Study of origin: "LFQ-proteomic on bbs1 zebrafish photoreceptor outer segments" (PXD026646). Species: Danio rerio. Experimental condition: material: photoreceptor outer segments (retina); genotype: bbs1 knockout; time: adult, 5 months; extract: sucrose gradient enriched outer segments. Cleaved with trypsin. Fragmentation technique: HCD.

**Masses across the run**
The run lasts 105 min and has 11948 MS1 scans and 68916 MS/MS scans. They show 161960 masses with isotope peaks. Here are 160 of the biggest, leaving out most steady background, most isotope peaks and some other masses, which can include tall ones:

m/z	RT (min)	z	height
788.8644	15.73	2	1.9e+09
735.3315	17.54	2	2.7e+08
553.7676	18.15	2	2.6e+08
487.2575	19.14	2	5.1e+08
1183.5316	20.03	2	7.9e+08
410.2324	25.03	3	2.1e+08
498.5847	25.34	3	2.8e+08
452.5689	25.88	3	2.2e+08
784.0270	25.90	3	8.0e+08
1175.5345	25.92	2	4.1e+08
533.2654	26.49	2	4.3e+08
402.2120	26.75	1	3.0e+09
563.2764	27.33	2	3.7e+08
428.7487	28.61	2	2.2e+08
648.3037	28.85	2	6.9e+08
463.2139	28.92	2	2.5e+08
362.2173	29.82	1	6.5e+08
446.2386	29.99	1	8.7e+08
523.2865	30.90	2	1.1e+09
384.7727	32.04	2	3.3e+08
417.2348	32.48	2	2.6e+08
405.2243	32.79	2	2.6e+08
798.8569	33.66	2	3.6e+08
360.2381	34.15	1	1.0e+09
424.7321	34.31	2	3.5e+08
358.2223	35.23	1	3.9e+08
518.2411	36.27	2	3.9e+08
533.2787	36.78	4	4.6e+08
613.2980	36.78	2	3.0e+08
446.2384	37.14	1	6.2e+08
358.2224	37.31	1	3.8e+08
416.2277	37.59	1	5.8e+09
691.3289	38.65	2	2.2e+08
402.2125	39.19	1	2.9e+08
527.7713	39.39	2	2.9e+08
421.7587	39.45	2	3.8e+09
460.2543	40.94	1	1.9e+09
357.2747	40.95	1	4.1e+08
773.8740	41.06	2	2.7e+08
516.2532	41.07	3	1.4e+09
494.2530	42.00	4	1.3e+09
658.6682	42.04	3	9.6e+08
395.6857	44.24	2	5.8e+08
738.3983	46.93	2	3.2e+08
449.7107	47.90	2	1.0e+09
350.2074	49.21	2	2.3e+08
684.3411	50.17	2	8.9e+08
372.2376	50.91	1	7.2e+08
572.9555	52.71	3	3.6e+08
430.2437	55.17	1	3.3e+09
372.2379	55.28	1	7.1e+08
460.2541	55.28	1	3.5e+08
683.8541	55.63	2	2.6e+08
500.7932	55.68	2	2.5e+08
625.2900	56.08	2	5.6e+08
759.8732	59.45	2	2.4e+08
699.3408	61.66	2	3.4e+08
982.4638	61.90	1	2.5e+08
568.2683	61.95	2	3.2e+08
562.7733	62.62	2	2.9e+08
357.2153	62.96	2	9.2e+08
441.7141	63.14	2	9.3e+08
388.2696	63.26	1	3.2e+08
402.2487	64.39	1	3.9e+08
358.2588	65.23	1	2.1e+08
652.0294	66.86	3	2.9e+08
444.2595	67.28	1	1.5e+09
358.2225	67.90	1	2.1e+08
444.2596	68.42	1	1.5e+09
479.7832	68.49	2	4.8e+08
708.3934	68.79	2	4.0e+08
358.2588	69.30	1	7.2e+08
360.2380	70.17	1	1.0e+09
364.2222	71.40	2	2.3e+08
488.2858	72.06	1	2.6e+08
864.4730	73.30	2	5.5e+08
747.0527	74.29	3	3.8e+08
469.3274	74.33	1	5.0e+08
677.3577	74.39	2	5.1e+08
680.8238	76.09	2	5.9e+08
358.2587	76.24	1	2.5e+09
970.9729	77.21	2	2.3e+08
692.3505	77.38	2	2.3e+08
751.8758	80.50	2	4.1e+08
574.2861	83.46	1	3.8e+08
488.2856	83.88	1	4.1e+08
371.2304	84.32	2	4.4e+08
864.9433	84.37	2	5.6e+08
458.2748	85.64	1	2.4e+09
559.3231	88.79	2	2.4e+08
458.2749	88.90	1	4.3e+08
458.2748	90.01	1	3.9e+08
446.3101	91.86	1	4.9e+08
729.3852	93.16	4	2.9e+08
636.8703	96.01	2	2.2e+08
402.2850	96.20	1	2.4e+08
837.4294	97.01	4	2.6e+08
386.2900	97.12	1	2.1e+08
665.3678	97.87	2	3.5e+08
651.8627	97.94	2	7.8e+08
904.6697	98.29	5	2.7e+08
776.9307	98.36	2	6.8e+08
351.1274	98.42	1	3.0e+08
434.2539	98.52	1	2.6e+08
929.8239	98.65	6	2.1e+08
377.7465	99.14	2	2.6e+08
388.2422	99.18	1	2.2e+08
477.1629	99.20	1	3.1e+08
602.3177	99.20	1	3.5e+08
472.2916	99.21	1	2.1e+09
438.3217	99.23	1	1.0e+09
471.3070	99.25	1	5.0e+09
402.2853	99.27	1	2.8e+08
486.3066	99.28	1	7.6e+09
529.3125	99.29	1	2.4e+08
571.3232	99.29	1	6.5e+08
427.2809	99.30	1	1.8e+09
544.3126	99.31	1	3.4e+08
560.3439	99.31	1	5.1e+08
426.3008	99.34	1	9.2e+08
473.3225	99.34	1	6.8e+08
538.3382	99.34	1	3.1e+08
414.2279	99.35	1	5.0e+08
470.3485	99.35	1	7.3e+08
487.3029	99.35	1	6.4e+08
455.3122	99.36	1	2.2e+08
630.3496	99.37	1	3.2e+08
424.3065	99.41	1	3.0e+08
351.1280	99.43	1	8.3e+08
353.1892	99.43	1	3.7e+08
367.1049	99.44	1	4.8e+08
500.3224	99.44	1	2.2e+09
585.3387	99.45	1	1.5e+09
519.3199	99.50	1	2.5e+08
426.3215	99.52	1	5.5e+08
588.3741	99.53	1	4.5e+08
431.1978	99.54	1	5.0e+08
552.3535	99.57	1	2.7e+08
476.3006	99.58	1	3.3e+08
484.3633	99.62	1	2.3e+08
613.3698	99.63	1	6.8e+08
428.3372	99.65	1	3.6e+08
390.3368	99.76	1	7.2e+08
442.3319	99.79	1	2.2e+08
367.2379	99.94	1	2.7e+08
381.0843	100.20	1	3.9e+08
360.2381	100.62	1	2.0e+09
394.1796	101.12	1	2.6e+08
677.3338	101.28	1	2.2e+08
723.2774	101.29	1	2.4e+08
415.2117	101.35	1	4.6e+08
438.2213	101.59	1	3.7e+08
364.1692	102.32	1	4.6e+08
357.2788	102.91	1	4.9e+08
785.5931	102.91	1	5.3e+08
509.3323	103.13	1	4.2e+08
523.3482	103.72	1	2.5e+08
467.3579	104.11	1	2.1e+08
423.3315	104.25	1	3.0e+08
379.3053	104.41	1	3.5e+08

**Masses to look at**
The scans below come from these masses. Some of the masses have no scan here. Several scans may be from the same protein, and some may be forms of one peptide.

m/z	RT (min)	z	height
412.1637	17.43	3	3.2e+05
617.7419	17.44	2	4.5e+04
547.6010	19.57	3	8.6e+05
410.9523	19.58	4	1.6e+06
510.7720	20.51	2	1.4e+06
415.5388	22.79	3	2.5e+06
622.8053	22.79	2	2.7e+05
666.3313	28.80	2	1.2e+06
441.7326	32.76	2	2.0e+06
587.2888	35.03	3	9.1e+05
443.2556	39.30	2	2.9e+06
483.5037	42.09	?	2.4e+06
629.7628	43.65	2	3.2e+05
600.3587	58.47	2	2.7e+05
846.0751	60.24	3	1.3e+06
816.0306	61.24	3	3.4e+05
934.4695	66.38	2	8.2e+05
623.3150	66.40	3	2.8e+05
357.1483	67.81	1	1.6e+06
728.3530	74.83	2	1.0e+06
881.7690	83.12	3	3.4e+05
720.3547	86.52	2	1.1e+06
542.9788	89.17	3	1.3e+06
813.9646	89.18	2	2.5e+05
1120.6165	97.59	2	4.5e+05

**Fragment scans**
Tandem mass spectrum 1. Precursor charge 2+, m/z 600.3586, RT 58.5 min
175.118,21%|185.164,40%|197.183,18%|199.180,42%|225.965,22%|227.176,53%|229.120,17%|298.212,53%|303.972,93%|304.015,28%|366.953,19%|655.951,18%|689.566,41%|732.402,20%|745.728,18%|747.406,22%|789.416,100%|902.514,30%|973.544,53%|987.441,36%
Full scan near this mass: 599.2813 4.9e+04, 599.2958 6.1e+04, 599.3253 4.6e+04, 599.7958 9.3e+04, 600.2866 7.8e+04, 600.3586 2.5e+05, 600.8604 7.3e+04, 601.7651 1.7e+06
Fragment ions:
  175.118 y(1) +R
  732.402 y(7)
  789.416 y(8) +G
  902.514 y(9) +I
  973.544 y(10) +A
  227.176 b(2) +IL
  298.212 b(3) +A
  199.180 a(2)
Peptide matches:
  ILAIGTQSGALR [90%]
Source protein: Syntaxin-binding protein 5-like (stxbp5b, A0AB32T9L0)

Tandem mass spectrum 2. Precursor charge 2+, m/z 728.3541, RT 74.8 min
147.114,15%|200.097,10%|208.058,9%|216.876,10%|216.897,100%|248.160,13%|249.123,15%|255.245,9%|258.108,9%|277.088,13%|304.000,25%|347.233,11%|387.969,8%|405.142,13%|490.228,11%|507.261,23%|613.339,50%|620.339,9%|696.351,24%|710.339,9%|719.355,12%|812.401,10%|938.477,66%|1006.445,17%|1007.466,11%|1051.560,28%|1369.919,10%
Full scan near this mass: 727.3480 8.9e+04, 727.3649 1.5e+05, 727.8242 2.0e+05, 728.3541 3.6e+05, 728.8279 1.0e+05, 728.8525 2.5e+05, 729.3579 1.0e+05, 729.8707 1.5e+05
Fragment ions:
  147.114 y(1) +K
  248.160 y(2) +T
  347.233 y(3) +V
  507.261 y(4) +C(+57.02)
  620.339 y(5) +L
  938.477 y(8) +GNF
  1051.560 y(9) +L
  258.108 b(3) +AGE
  405.142 b(4) +M(+15.99)
  490.228 y(4)-NH3
  696.351 precursor-CH4SO++
  719.355 precursor-H2O++
Peptide matches:
  AGEM(+15.99)LGNFLC(+57.02)VTK [99%]
Source protein: Phosducin (pdca, F8W512)

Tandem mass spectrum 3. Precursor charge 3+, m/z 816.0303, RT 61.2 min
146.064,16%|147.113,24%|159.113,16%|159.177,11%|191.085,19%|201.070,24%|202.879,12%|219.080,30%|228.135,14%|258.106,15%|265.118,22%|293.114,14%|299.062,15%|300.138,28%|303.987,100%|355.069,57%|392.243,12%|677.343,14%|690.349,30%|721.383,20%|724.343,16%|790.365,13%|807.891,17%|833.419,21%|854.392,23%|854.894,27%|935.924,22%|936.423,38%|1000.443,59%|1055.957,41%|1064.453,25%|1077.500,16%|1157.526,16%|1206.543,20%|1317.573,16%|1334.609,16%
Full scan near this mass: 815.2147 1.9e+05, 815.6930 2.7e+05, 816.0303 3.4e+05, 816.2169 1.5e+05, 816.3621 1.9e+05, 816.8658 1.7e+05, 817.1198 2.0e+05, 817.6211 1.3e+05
Fragment ions:
  147.113 y(1) +K
  833.419 y(6)
  1077.500 y(8) +ED
  1206.543 y(9) +E
  1334.609 y(10) +Q
  724.343 y(11)++ +I
  854.392 y(13)++ +EM
  935.924 y(14)++ +Y
  1000.443 y(15)++ +E
  1064.453 y(16)++ +Q
  1157.526 y(18)++ +SV
  219.080 b(2) +MS
  1317.573 y(10)-NH3
  1055.957 y(16)-NH3++
  201.070 b(2)-H2O
  300.138 b(3)-H2O
  191.085 a(2)
  228.135 internal-VQ
  258.106 internal-QE
  265.118 internal-EY-CO
  293.114 internal-EY
  854.894 y(13)++ 13C
  936.423 y(14)++ 13C
Peptide matches:
  MSVQEYEMIQEEDEQC(+57.02)LRK selected as M+1 [99%]
Source protein: Phosducin (pdca, F8W512)

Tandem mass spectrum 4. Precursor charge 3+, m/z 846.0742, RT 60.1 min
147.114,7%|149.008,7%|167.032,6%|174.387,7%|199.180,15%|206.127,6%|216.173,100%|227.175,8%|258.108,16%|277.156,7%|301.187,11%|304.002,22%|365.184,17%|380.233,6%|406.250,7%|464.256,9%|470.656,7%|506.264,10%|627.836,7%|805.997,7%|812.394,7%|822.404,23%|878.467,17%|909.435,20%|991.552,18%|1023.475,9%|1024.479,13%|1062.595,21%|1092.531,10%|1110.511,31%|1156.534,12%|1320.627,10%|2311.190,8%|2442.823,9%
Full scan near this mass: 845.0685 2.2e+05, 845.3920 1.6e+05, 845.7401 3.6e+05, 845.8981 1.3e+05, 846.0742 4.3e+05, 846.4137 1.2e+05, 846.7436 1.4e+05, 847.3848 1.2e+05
Fragment ions:
  147.114 y(1) +K
  365.184 y(3) +SM
  464.256 y(4) +V
  822.404 y(8)
  909.435 y(9) +S
  1023.475 y(10) +N
  1110.511 y(11) +S
  227.175 b(2) +LL
  878.467 b(9)
  991.552 b(10) +L
  1062.595 b(11) +A
  199.180 a(2)
  1024.479 y(10) 13C
Peptide matches:
  LLTGEHVGALAM(+15.99)SESNSGSDVVSMK selected as M+1 [90%]
Source protein: Isovaleryl-CoA dehydrogenase, mitochondrial (ivd, Q7ZTH9)

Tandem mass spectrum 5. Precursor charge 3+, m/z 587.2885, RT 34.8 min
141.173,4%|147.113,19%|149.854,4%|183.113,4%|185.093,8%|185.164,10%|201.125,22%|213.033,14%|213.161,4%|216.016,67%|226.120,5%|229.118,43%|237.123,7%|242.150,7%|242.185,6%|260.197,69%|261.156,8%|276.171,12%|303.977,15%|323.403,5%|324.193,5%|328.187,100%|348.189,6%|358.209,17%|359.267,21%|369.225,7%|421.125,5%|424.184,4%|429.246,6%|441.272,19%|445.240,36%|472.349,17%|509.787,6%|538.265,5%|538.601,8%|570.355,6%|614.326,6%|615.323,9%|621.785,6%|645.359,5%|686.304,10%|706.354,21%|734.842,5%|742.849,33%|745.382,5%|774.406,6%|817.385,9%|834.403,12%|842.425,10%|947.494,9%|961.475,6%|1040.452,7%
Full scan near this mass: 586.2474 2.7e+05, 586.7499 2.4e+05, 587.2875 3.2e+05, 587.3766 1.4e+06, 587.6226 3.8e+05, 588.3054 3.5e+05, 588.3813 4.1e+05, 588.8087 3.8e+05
Fragment ions:
  147.113 y(1) +K
  261.156 y(2) +N
  348.189 y(3) +S
  445.240 y(4) +P
  645.359 y(6) +SI
  774.406 y(7) +E
  621.785 y(11)++
  686.304 y(12)++ +E
  742.849 y(13)++ +L
  538.265 y(14)+++ +K
  276.171 b(2) +FK
  538.601 y(14)+++ 13C
Peptide matches:
  FKLESEDHESIPSNK [99%]
Source protein: Phosducin (pdca, F8W512)

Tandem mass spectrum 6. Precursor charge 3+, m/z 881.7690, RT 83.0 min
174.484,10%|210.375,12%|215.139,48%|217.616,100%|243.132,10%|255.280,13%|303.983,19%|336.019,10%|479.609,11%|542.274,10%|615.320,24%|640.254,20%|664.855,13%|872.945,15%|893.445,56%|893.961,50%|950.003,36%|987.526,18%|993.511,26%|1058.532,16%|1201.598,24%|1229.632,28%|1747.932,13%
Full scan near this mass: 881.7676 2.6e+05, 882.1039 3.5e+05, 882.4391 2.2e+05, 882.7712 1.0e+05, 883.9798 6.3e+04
Fragment ions:
  987.526 y(8)
  1229.632 y(11) +GNA
  615.320 y(11)++
  664.855 y(12)++ +V
  893.445 y(16)++
  950.003 y(17)++ +I
  993.511 y(18)++ +S
  243.132 b(2) +EL
  640.254 b(6)-H2O
  215.139 a(2)
Peptide matches:
  ELGDNESISQEIVGNAHIENYALK [90%]
Source protein: Vacuolar protein sorting-associated protein VTA1 homolog (vta1, A0A2R8RJY3)

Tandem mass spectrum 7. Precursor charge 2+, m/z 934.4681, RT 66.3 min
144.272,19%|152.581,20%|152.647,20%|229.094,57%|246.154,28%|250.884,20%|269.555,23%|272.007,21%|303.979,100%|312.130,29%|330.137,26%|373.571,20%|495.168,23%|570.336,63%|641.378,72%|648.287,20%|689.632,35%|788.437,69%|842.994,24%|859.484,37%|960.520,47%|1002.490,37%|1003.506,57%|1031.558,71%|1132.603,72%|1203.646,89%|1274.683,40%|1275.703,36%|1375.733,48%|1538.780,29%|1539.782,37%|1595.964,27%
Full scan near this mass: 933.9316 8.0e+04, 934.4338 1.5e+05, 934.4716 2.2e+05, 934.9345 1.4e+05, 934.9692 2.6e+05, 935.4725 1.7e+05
Fragment ions:
  246.154 y(2) +AR
  570.336 y(5) +PNI
  641.378 y(6) +A
  788.437 y(7) +F
  859.484 y(8) +A
  960.520 y(9) +T
  1031.558 y(10) +A
  1132.603 y(11) +T
  1203.646 y(12) +A
  1274.683 y(13) +A
  1375.733 y(14) +T
  1538.780 y(15) +Y
  229.094 b(2) +NN
  330.137 b(3) +T
  312.130 b(3)-H2O
  1539.782 y(15) 13C
Peptide matches:
  NNTYTAATATAFAPNIAR [99%]
Source protein: Gamma-aminobutyric acid receptor subunit alpha-1 (gabra1, A0A8M3ALU6)

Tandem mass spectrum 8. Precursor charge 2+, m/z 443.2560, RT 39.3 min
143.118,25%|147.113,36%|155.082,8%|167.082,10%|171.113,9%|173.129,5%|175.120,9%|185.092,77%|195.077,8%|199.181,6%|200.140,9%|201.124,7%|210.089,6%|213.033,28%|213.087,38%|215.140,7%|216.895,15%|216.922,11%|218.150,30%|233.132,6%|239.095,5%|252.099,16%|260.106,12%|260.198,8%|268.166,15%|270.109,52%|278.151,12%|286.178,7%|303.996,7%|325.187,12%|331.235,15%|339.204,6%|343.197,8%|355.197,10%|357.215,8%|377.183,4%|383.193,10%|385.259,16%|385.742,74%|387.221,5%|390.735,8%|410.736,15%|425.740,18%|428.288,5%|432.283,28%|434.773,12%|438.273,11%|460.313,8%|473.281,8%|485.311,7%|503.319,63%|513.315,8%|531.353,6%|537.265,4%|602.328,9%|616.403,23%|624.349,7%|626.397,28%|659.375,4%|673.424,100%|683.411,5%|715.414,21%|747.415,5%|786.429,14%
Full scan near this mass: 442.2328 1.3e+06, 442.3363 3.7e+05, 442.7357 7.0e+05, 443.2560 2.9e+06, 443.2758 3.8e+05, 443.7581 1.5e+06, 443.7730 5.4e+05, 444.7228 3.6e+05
Fragment ions:
  147.113 y(1) +K
  218.150 y(2) +A
  331.235 y(3) +I
  432.283 y(4) +T
  503.319 y(5) +A
  616.403 y(6) +L
  673.424 y(7) +G
  385.742 y(8)++ +P
  213.087 b(2) +DP
  270.109 b(3) +G
  383.193 b(4) +L
  200.140 y(2)-H2O
  201.124 y(2)-NH3
  485.311 y(5)-H2O
  195.077 b(2)-H2O
  252.099 b(3)-H2O
  537.265 b(6)-H2O
  185.092 a(2)
  355.197 a(4)
  143.118 internal-GL-CO
  155.082 internal-PG
  171.113 internal-GL
  215.140 internal-TI
  268.166 internal-PGL
  286.178 internal-LAT
  339.204 internal-PGLA
  343.197 internal-GLAT
  357.215 internal-ATIA
Peptide matches:
  DPGLATIAK [99%]
Source protein: Gamma-aminobutyric acid receptor subunit alpha-1 (gabra1, A0A8M3ALU6)

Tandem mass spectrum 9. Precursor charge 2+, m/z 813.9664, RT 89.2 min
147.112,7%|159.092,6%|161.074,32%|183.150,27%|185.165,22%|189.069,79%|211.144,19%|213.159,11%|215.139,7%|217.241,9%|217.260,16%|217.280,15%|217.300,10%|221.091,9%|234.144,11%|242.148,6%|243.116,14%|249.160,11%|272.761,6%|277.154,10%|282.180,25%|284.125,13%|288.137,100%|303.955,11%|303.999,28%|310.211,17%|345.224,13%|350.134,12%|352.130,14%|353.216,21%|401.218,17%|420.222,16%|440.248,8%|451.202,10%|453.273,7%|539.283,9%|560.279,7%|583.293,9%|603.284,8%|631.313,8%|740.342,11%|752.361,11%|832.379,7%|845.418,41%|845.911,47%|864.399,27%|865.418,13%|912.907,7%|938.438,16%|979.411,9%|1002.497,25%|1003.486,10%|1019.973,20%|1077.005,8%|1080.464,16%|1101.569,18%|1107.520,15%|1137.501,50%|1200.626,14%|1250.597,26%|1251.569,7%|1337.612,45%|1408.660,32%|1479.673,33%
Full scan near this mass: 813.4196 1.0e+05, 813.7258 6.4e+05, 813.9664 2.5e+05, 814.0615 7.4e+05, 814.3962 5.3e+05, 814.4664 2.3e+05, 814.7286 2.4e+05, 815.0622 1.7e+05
Fragment ions:
  345.224 y(3) +GIR
  752.361 y(6) +YED
  1002.497 y(8) +HI
  1101.569 y(9) +V
  1200.626 y(10) +V
  215.139 b(2) +LT
  310.211 b(3)-H2O
Peptide matches:
  LTLVVVHIYEDGIR [90%]
Source protein: Phosducin (pdca, F8W512)

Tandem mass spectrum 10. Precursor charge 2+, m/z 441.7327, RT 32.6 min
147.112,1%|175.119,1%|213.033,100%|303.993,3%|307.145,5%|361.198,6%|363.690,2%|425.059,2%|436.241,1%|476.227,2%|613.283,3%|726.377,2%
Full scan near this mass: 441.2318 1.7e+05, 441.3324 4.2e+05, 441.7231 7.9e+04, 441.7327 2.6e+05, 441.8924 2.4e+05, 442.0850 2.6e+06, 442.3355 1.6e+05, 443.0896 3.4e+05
Fragment ions:
  175.119 y(1) +R
  361.198 y(2) +W
  476.227 y(3) +D
  613.283 y(4) +H
  307.145 y(4)++
  726.377 y(5) +I
  363.690 y(5)++
Peptide matches:
  GVIHDWR [99%]
Source protein: Phosducin (pdca, F8W512)

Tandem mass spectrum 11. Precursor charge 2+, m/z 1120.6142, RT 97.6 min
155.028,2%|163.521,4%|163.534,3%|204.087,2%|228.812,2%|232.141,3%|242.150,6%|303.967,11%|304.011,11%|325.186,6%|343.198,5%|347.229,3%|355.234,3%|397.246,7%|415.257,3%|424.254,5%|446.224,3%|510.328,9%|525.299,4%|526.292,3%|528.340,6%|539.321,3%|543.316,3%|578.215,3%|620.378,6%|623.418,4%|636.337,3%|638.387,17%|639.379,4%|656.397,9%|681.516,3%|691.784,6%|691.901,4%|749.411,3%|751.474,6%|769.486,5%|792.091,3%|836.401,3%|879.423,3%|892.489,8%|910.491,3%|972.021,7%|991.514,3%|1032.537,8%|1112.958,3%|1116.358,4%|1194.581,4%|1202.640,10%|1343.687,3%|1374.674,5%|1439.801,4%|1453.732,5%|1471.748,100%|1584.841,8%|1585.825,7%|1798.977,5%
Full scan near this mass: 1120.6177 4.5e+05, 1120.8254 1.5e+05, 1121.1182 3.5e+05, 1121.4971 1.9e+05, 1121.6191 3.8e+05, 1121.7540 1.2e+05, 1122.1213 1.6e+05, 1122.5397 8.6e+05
Fragment ions:
  636.337 y(6)
  749.411 y(7) +I
  1032.537 y(10) +GPE
  1202.640 y(12) +GI
  1374.674 y(14) +GD
  1471.748 y(15) +P
  1584.841 y(16) +I
  1798.977 y(18) +TL
  242.150 b(2) +IQ
  343.198 b(3) +T
  543.316 b(5) +VT
  656.397 b(6) +L
  769.486 b(7) +I
  1453.732 y(15)-H2O
  991.514 y(20)-NH3++
  325.186 b(3)-H2O
  424.254 b(4)-H2O
  525.299 b(5)-H2O
  526.292 b(5)-NH3
  638.387 b(6)-H2O
  639.379 b(6)-NH3
  751.474 b(7)-H2O
  415.257 internal-TVTL
Peptide matches:
  IQTVTLIPGDGIGPEISTAVMK [99%]
Source protein: Isocitrate dehydrogenase [NAD] subunit, mitochondrial (idh3a, Q6NV33)

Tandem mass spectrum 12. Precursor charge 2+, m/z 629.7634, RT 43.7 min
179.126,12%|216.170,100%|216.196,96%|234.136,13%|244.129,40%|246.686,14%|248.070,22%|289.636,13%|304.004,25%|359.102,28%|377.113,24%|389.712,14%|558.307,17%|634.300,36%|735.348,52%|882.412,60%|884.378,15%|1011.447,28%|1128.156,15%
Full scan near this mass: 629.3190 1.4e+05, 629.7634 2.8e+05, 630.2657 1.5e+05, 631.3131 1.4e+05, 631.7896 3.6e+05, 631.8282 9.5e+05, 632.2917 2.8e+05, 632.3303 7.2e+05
Fragment ions:
  634.300 y(5)
  735.348 y(6) +T
  882.412 y(7) +F
  1011.447 y(8) +E
  248.070 b(2) +C(+57.02)S
  377.113 b(3) +E
  359.102 b(3)-H2O
Peptide matches:
  C(+57.02)SEFTADIC(+57.02)R [90%]
Source protein: Isocitrate dehydrogenase [NAD] subunit, mitochondrial (idh3a, Q6NV33)

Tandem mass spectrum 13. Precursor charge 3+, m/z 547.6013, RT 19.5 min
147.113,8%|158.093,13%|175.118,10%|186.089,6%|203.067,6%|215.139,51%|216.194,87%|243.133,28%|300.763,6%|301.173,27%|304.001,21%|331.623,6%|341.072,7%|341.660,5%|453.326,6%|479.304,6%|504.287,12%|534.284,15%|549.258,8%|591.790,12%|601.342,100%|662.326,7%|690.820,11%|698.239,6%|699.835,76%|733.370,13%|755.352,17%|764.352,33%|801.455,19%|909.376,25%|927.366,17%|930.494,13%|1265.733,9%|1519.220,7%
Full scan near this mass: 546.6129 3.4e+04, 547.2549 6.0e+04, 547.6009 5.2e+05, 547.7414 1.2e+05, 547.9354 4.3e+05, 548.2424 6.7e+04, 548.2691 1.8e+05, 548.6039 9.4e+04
Fragment ions:
  175.118 y(1) +R
  504.287 y(4) +SNK
  601.342 y(5) +P
  301.173 y(5)++
  801.455 y(7) +SI
  930.494 y(8) +E
  534.284 y(9)++ +H
  591.790 y(10)++ +D
  699.835 y(12)++ +SE
  764.352 y(13)++ +E
  243.133 b(2) +LE
  927.366 b(8)
  158.093 y(1)-NH3
  690.820 y(12)-H2O++
  755.352 y(13)-H2O++
  215.139 a(2)
Peptide matches:
  LESEDHESIPSNKR [99%]
Source protein: Phosducin (pdca, F8W512)

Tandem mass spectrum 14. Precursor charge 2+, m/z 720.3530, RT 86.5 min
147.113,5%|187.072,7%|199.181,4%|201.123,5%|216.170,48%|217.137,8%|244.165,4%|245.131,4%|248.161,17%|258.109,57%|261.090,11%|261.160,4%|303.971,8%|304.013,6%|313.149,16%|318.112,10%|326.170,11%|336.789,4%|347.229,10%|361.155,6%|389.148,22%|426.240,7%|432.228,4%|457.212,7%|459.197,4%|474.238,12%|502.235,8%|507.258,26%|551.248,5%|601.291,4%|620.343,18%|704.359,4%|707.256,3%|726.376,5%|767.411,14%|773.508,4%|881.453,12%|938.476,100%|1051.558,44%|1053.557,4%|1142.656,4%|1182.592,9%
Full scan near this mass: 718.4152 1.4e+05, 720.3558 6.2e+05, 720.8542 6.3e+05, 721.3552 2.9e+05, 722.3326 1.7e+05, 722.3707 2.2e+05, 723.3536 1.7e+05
Compared with scan 2, the neutral mass is about 16.00 Da lighter. Recurring here: scan 2's b(3), y(1), y(2), y(3), y(4), y(5), y(8) and y(9). Shifted by that mass: that scan's b(4) to 389.148.
Fragment ions:
  147.113 y(1) +K
  248.161 y(2) +T
  347.229 y(3) +V
  507.258 y(4) +C(+57.02)
  620.343 y(5) +L
  767.411 y(6) +F
  881.453 y(7) +N
  938.476 y(8) +G
  1051.558 y(9) +L
  1182.592 y(10) +M
  258.109 b(3) +AGE
  389.148 b(4) +M
  502.235 b(5) +L
  432.228 y(7)-H2O++
  361.155 a(4)
  474.238 a(5)
  187.072 internal-GE
  201.123 internal-VT
  217.137 internal-ML-CO
  245.131 internal-ML
  261.090 internal-EM
  261.160 internal-FL
  318.112 internal-GEM
Peptide matches:
  AGEMLGNFLC(+57.02)VTK [99%]
Source protein: Phosducin (pdca, F8W512)

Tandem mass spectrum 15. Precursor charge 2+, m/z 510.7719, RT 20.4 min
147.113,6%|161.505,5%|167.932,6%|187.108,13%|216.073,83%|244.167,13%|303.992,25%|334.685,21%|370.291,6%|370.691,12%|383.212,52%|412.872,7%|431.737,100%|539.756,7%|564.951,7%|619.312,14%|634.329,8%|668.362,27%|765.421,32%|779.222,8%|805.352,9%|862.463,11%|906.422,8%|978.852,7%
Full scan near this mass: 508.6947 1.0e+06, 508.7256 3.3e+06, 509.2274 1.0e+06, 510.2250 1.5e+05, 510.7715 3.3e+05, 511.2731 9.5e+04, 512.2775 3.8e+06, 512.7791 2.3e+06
Fragment ions:
  147.113 y(1) +K
  244.167 y(2) +P
  668.362 y(6)
  334.685 y(6)++
  765.421 y(7) +P
  383.212 y(7)++
  862.463 y(8) +P
  431.737 y(8)++
  619.312 internal-PPPPTE
Peptide matches:
  SAPPPPTEPK [99%]
Source protein: Gamma-aminobutyric acid receptor subunit alpha-1 (gabra1, A0A8M3ALU6)

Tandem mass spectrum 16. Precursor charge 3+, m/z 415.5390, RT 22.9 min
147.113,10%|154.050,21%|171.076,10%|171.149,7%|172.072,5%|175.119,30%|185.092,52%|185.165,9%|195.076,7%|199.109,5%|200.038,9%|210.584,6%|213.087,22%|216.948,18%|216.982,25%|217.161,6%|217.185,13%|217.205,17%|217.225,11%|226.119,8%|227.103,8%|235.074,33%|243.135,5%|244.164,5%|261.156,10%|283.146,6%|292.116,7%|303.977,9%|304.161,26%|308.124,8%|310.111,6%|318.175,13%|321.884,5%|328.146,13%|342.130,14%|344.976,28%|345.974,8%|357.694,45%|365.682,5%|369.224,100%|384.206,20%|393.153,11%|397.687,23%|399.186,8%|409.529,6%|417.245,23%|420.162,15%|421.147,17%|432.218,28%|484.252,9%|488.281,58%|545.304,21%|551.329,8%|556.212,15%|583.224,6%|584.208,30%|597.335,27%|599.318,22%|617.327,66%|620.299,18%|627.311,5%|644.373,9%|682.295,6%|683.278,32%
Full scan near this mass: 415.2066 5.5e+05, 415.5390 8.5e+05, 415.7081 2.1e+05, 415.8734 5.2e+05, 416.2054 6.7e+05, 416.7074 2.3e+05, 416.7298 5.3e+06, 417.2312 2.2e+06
Fragment ions:
  147.113 y(1) +K
  261.156 y(2) +N
  318.175 y(3) +G
  432.218 y(4) +N
  545.304 y(5) +L
  644.373 y(6) +V
  420.162 b(4)-H2O
  421.147 b(4)-NH3
  210.584 b(4)-H2O++
  583.224 b(5)-H2O
  584.208 b(5)-NH3
  292.116 b(5)-H2O++
  682.295 b(6)-H2O
  683.278 b(6)-NH3
Peptide matches:
  QGDHYVLNGNK [98%]
Source protein: Isovaleryl-CoA dehydrogenase, mitochondrial (ivd, Q7ZTH9)
Another precursor seems to contribute: DPEALER (2+), giving y(1) 175.119, b(2) 213.087, y(2) 304.161, b(3) 342.130, y(3) 417.245, y(4) 488.281, y(5) 617.327

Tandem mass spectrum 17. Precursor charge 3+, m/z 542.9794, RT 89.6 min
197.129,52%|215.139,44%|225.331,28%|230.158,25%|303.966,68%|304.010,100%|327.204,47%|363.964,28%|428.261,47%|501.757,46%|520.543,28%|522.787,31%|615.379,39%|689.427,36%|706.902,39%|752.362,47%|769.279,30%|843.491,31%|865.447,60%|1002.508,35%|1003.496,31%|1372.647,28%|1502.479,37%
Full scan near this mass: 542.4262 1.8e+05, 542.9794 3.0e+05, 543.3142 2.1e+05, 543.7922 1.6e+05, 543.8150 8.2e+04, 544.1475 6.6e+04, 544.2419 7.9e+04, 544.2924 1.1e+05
Same neutral mass as scan 9, at another charge and at about the same time. Shared peaks include that scan's b(2), y(6) and y(8).
Fragment ions:
  752.362 y(6)
  865.447 y(7) +I
  1002.508 y(8) +H
  501.757 y(8)++
  706.902 y(12)++
  215.139 b(2) +LT
  197.129 b(2)-H2O
Peptide matches:
  LTLVVVHIYEDGIR [90%]
Source protein: Phosducin (pdca, F8W512)

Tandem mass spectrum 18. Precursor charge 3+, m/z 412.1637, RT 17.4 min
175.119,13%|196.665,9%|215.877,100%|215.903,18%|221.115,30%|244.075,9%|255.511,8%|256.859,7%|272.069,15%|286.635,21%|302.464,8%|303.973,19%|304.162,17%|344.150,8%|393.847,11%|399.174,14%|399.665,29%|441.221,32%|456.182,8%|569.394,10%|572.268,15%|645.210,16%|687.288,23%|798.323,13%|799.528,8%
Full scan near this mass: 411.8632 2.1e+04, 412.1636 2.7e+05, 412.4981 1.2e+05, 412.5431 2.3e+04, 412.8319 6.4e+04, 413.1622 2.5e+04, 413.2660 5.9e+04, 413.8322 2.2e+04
Fragment ions:
  175.119 y(1) +R
  304.162 y(2) +E
  441.221 y(3) +H
  221.115 y(3)++
  572.268 y(4) +M
  286.635 y(4)++
  687.288 y(5) +D
  344.150 y(5)++
  798.323 y(6)-NH3
  399.174 y(6)-H2O++
  399.665 y(6)-NH3++
  272.069 b(2)-NH3
  645.210 b(5)-H2O
Peptide matches:
  QC(+57.02)MQDMHER [99%]
Source protein: Phosducin (pdca, F8W512)

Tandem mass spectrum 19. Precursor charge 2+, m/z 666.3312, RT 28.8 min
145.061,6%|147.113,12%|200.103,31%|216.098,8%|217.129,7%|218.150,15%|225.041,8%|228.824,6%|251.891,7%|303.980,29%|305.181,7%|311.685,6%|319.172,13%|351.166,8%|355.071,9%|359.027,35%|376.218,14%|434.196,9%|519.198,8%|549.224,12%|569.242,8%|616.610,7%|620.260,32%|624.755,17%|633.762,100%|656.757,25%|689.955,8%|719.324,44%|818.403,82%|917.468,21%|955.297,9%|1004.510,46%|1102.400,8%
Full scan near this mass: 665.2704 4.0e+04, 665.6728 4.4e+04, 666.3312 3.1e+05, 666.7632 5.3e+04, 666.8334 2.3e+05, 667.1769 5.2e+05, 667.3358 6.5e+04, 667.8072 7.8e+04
Fragment ions:
  319.172 y(3) +GSR
  434.196 y(4) +D
  549.224 y(5) +D
  620.260 y(6) +A
  719.324 y(7) +V
  818.403 y(8) +V
  917.468 y(9) +V
  1004.510 y(10) +S
  200.103 b(3) +GAA
  351.166 y(7)-H2O++
  145.061 internal-GS
  216.098 internal-QS
Peptide matches:
  GAAQSVVVADDGSR [99%]
Source protein: Gamma-aminobutyric acid receptor subunit alpha-1 (gabra1, A0A8M3ALU6)

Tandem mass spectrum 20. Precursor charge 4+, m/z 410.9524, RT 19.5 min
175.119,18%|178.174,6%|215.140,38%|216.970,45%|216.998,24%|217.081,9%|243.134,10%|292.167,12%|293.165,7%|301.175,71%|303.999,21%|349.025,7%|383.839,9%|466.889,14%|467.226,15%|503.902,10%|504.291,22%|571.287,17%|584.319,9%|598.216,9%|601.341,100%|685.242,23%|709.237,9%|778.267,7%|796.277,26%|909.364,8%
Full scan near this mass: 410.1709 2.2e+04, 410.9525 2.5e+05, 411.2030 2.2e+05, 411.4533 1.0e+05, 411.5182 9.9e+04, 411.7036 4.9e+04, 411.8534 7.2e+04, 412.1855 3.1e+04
The same neutral mass as scan 13, in a different charge state and at about the same time. The peaks in common include that scan's b(2), y(1), y(4), y(5) and y(5)++.
Fragment ions:
  175.119 y(1) +R
  504.291 y(4) +SNK
  601.341 y(5) +P
  301.175 y(5)++
  466.889 y(12)+++
  243.134 b(2) +LE
  584.319 y(5)-NH3
  292.167 y(5)-H2O++
  909.364 b(8)-H2O
  215.140 a(2)
  217.081 internal-ES
  467.226 internal-HESI
Peptide matches:
  LESEDHESIPSNKR [90%]
Source protein: Phosducin (pdca, F8W512)

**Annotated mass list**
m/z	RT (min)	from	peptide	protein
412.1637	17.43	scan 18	QC(+57.02)MQDMHER	pdca
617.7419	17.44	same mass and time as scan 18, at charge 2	QC(+57.02)MQDMHER	pdca
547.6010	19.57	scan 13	LESEDHESIPSNKR	pdca
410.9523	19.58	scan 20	LESEDHESIPSNKR	pdca
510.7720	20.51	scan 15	SAPPPPTEPK	gabra1
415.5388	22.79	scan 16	QGDHYVLNGNK	ivd
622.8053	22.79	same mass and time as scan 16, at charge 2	QGDHYVLNGNK	ivd
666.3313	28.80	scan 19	GAAQSVVVADDGSR	gabra1
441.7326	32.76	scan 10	GVIHDWR	pdca
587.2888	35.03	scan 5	FKLESEDHESIPSNK	pdca
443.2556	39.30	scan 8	DPGLATIAK	gabra1
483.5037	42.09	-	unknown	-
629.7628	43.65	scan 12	C(+57.02)SEFTADIC(+57.02)R	idh3a
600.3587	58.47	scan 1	ILAIGTQSGALR	stxbp5b
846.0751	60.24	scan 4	LLTGEHVGALAM(+15.99)SESNSGSDVVSMK selected as M+1	ivd
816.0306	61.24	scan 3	MSVQEYEMIQEEDEQC(+57.02)LRK selected as M+1	pdca
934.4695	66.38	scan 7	NNTYTAATATAFAPNIAR	gabra1
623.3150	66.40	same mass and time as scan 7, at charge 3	NNTYTAATATAFAPNIAR	gabra1
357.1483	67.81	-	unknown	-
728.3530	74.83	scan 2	AGEM(+15.99)LGNFLC(+57.02)VTK	pdca
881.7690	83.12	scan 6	ELGDNESISQEIVGNAHIENYALK	vta1
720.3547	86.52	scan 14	AGEMLGNFLC(+57.02)VTK	pdca
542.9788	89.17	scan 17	LTLVVVHIYEDGIR	pdca
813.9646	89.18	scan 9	LTLVVVHIYEDGIR	pdca
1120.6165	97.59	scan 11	IQTVTLIPGDGIGPEISTAVMK	idh3a

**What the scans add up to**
- Scans 2, 3, 5, 9, 10, 13, 14, 17, 18 and 20: 7 peptides of Phosducin (pdca, F8W512). These scans cover residues 19-25, 27-42, 65-83, 87-95, 124-137 and 185-197 of its 236 residues.
- Scans 4 and 16: 2 peptides of Isovaleryl-CoA dehydrogenase, mitochondrial (ivd, Q7ZTH9). These scans cover residues 150-174 and 180-190 of its 418 residues.
- Scans 7, 8, 15 and 19: 4 peptides of Gamma-aminobutyric acid receptor subunit alpha-1 (gabra1, A0A8M3ALU6). These scans cover residues 212-225 and 376-412 of its 470 residues.
- Scans 11 and 12: 2 peptides of Isocitrate dehydrogenase [NAD] subunit, mitochondrial (idh3a, Q6NV33). These scans cover residues 30-51 and 350-359 of its 365 residues.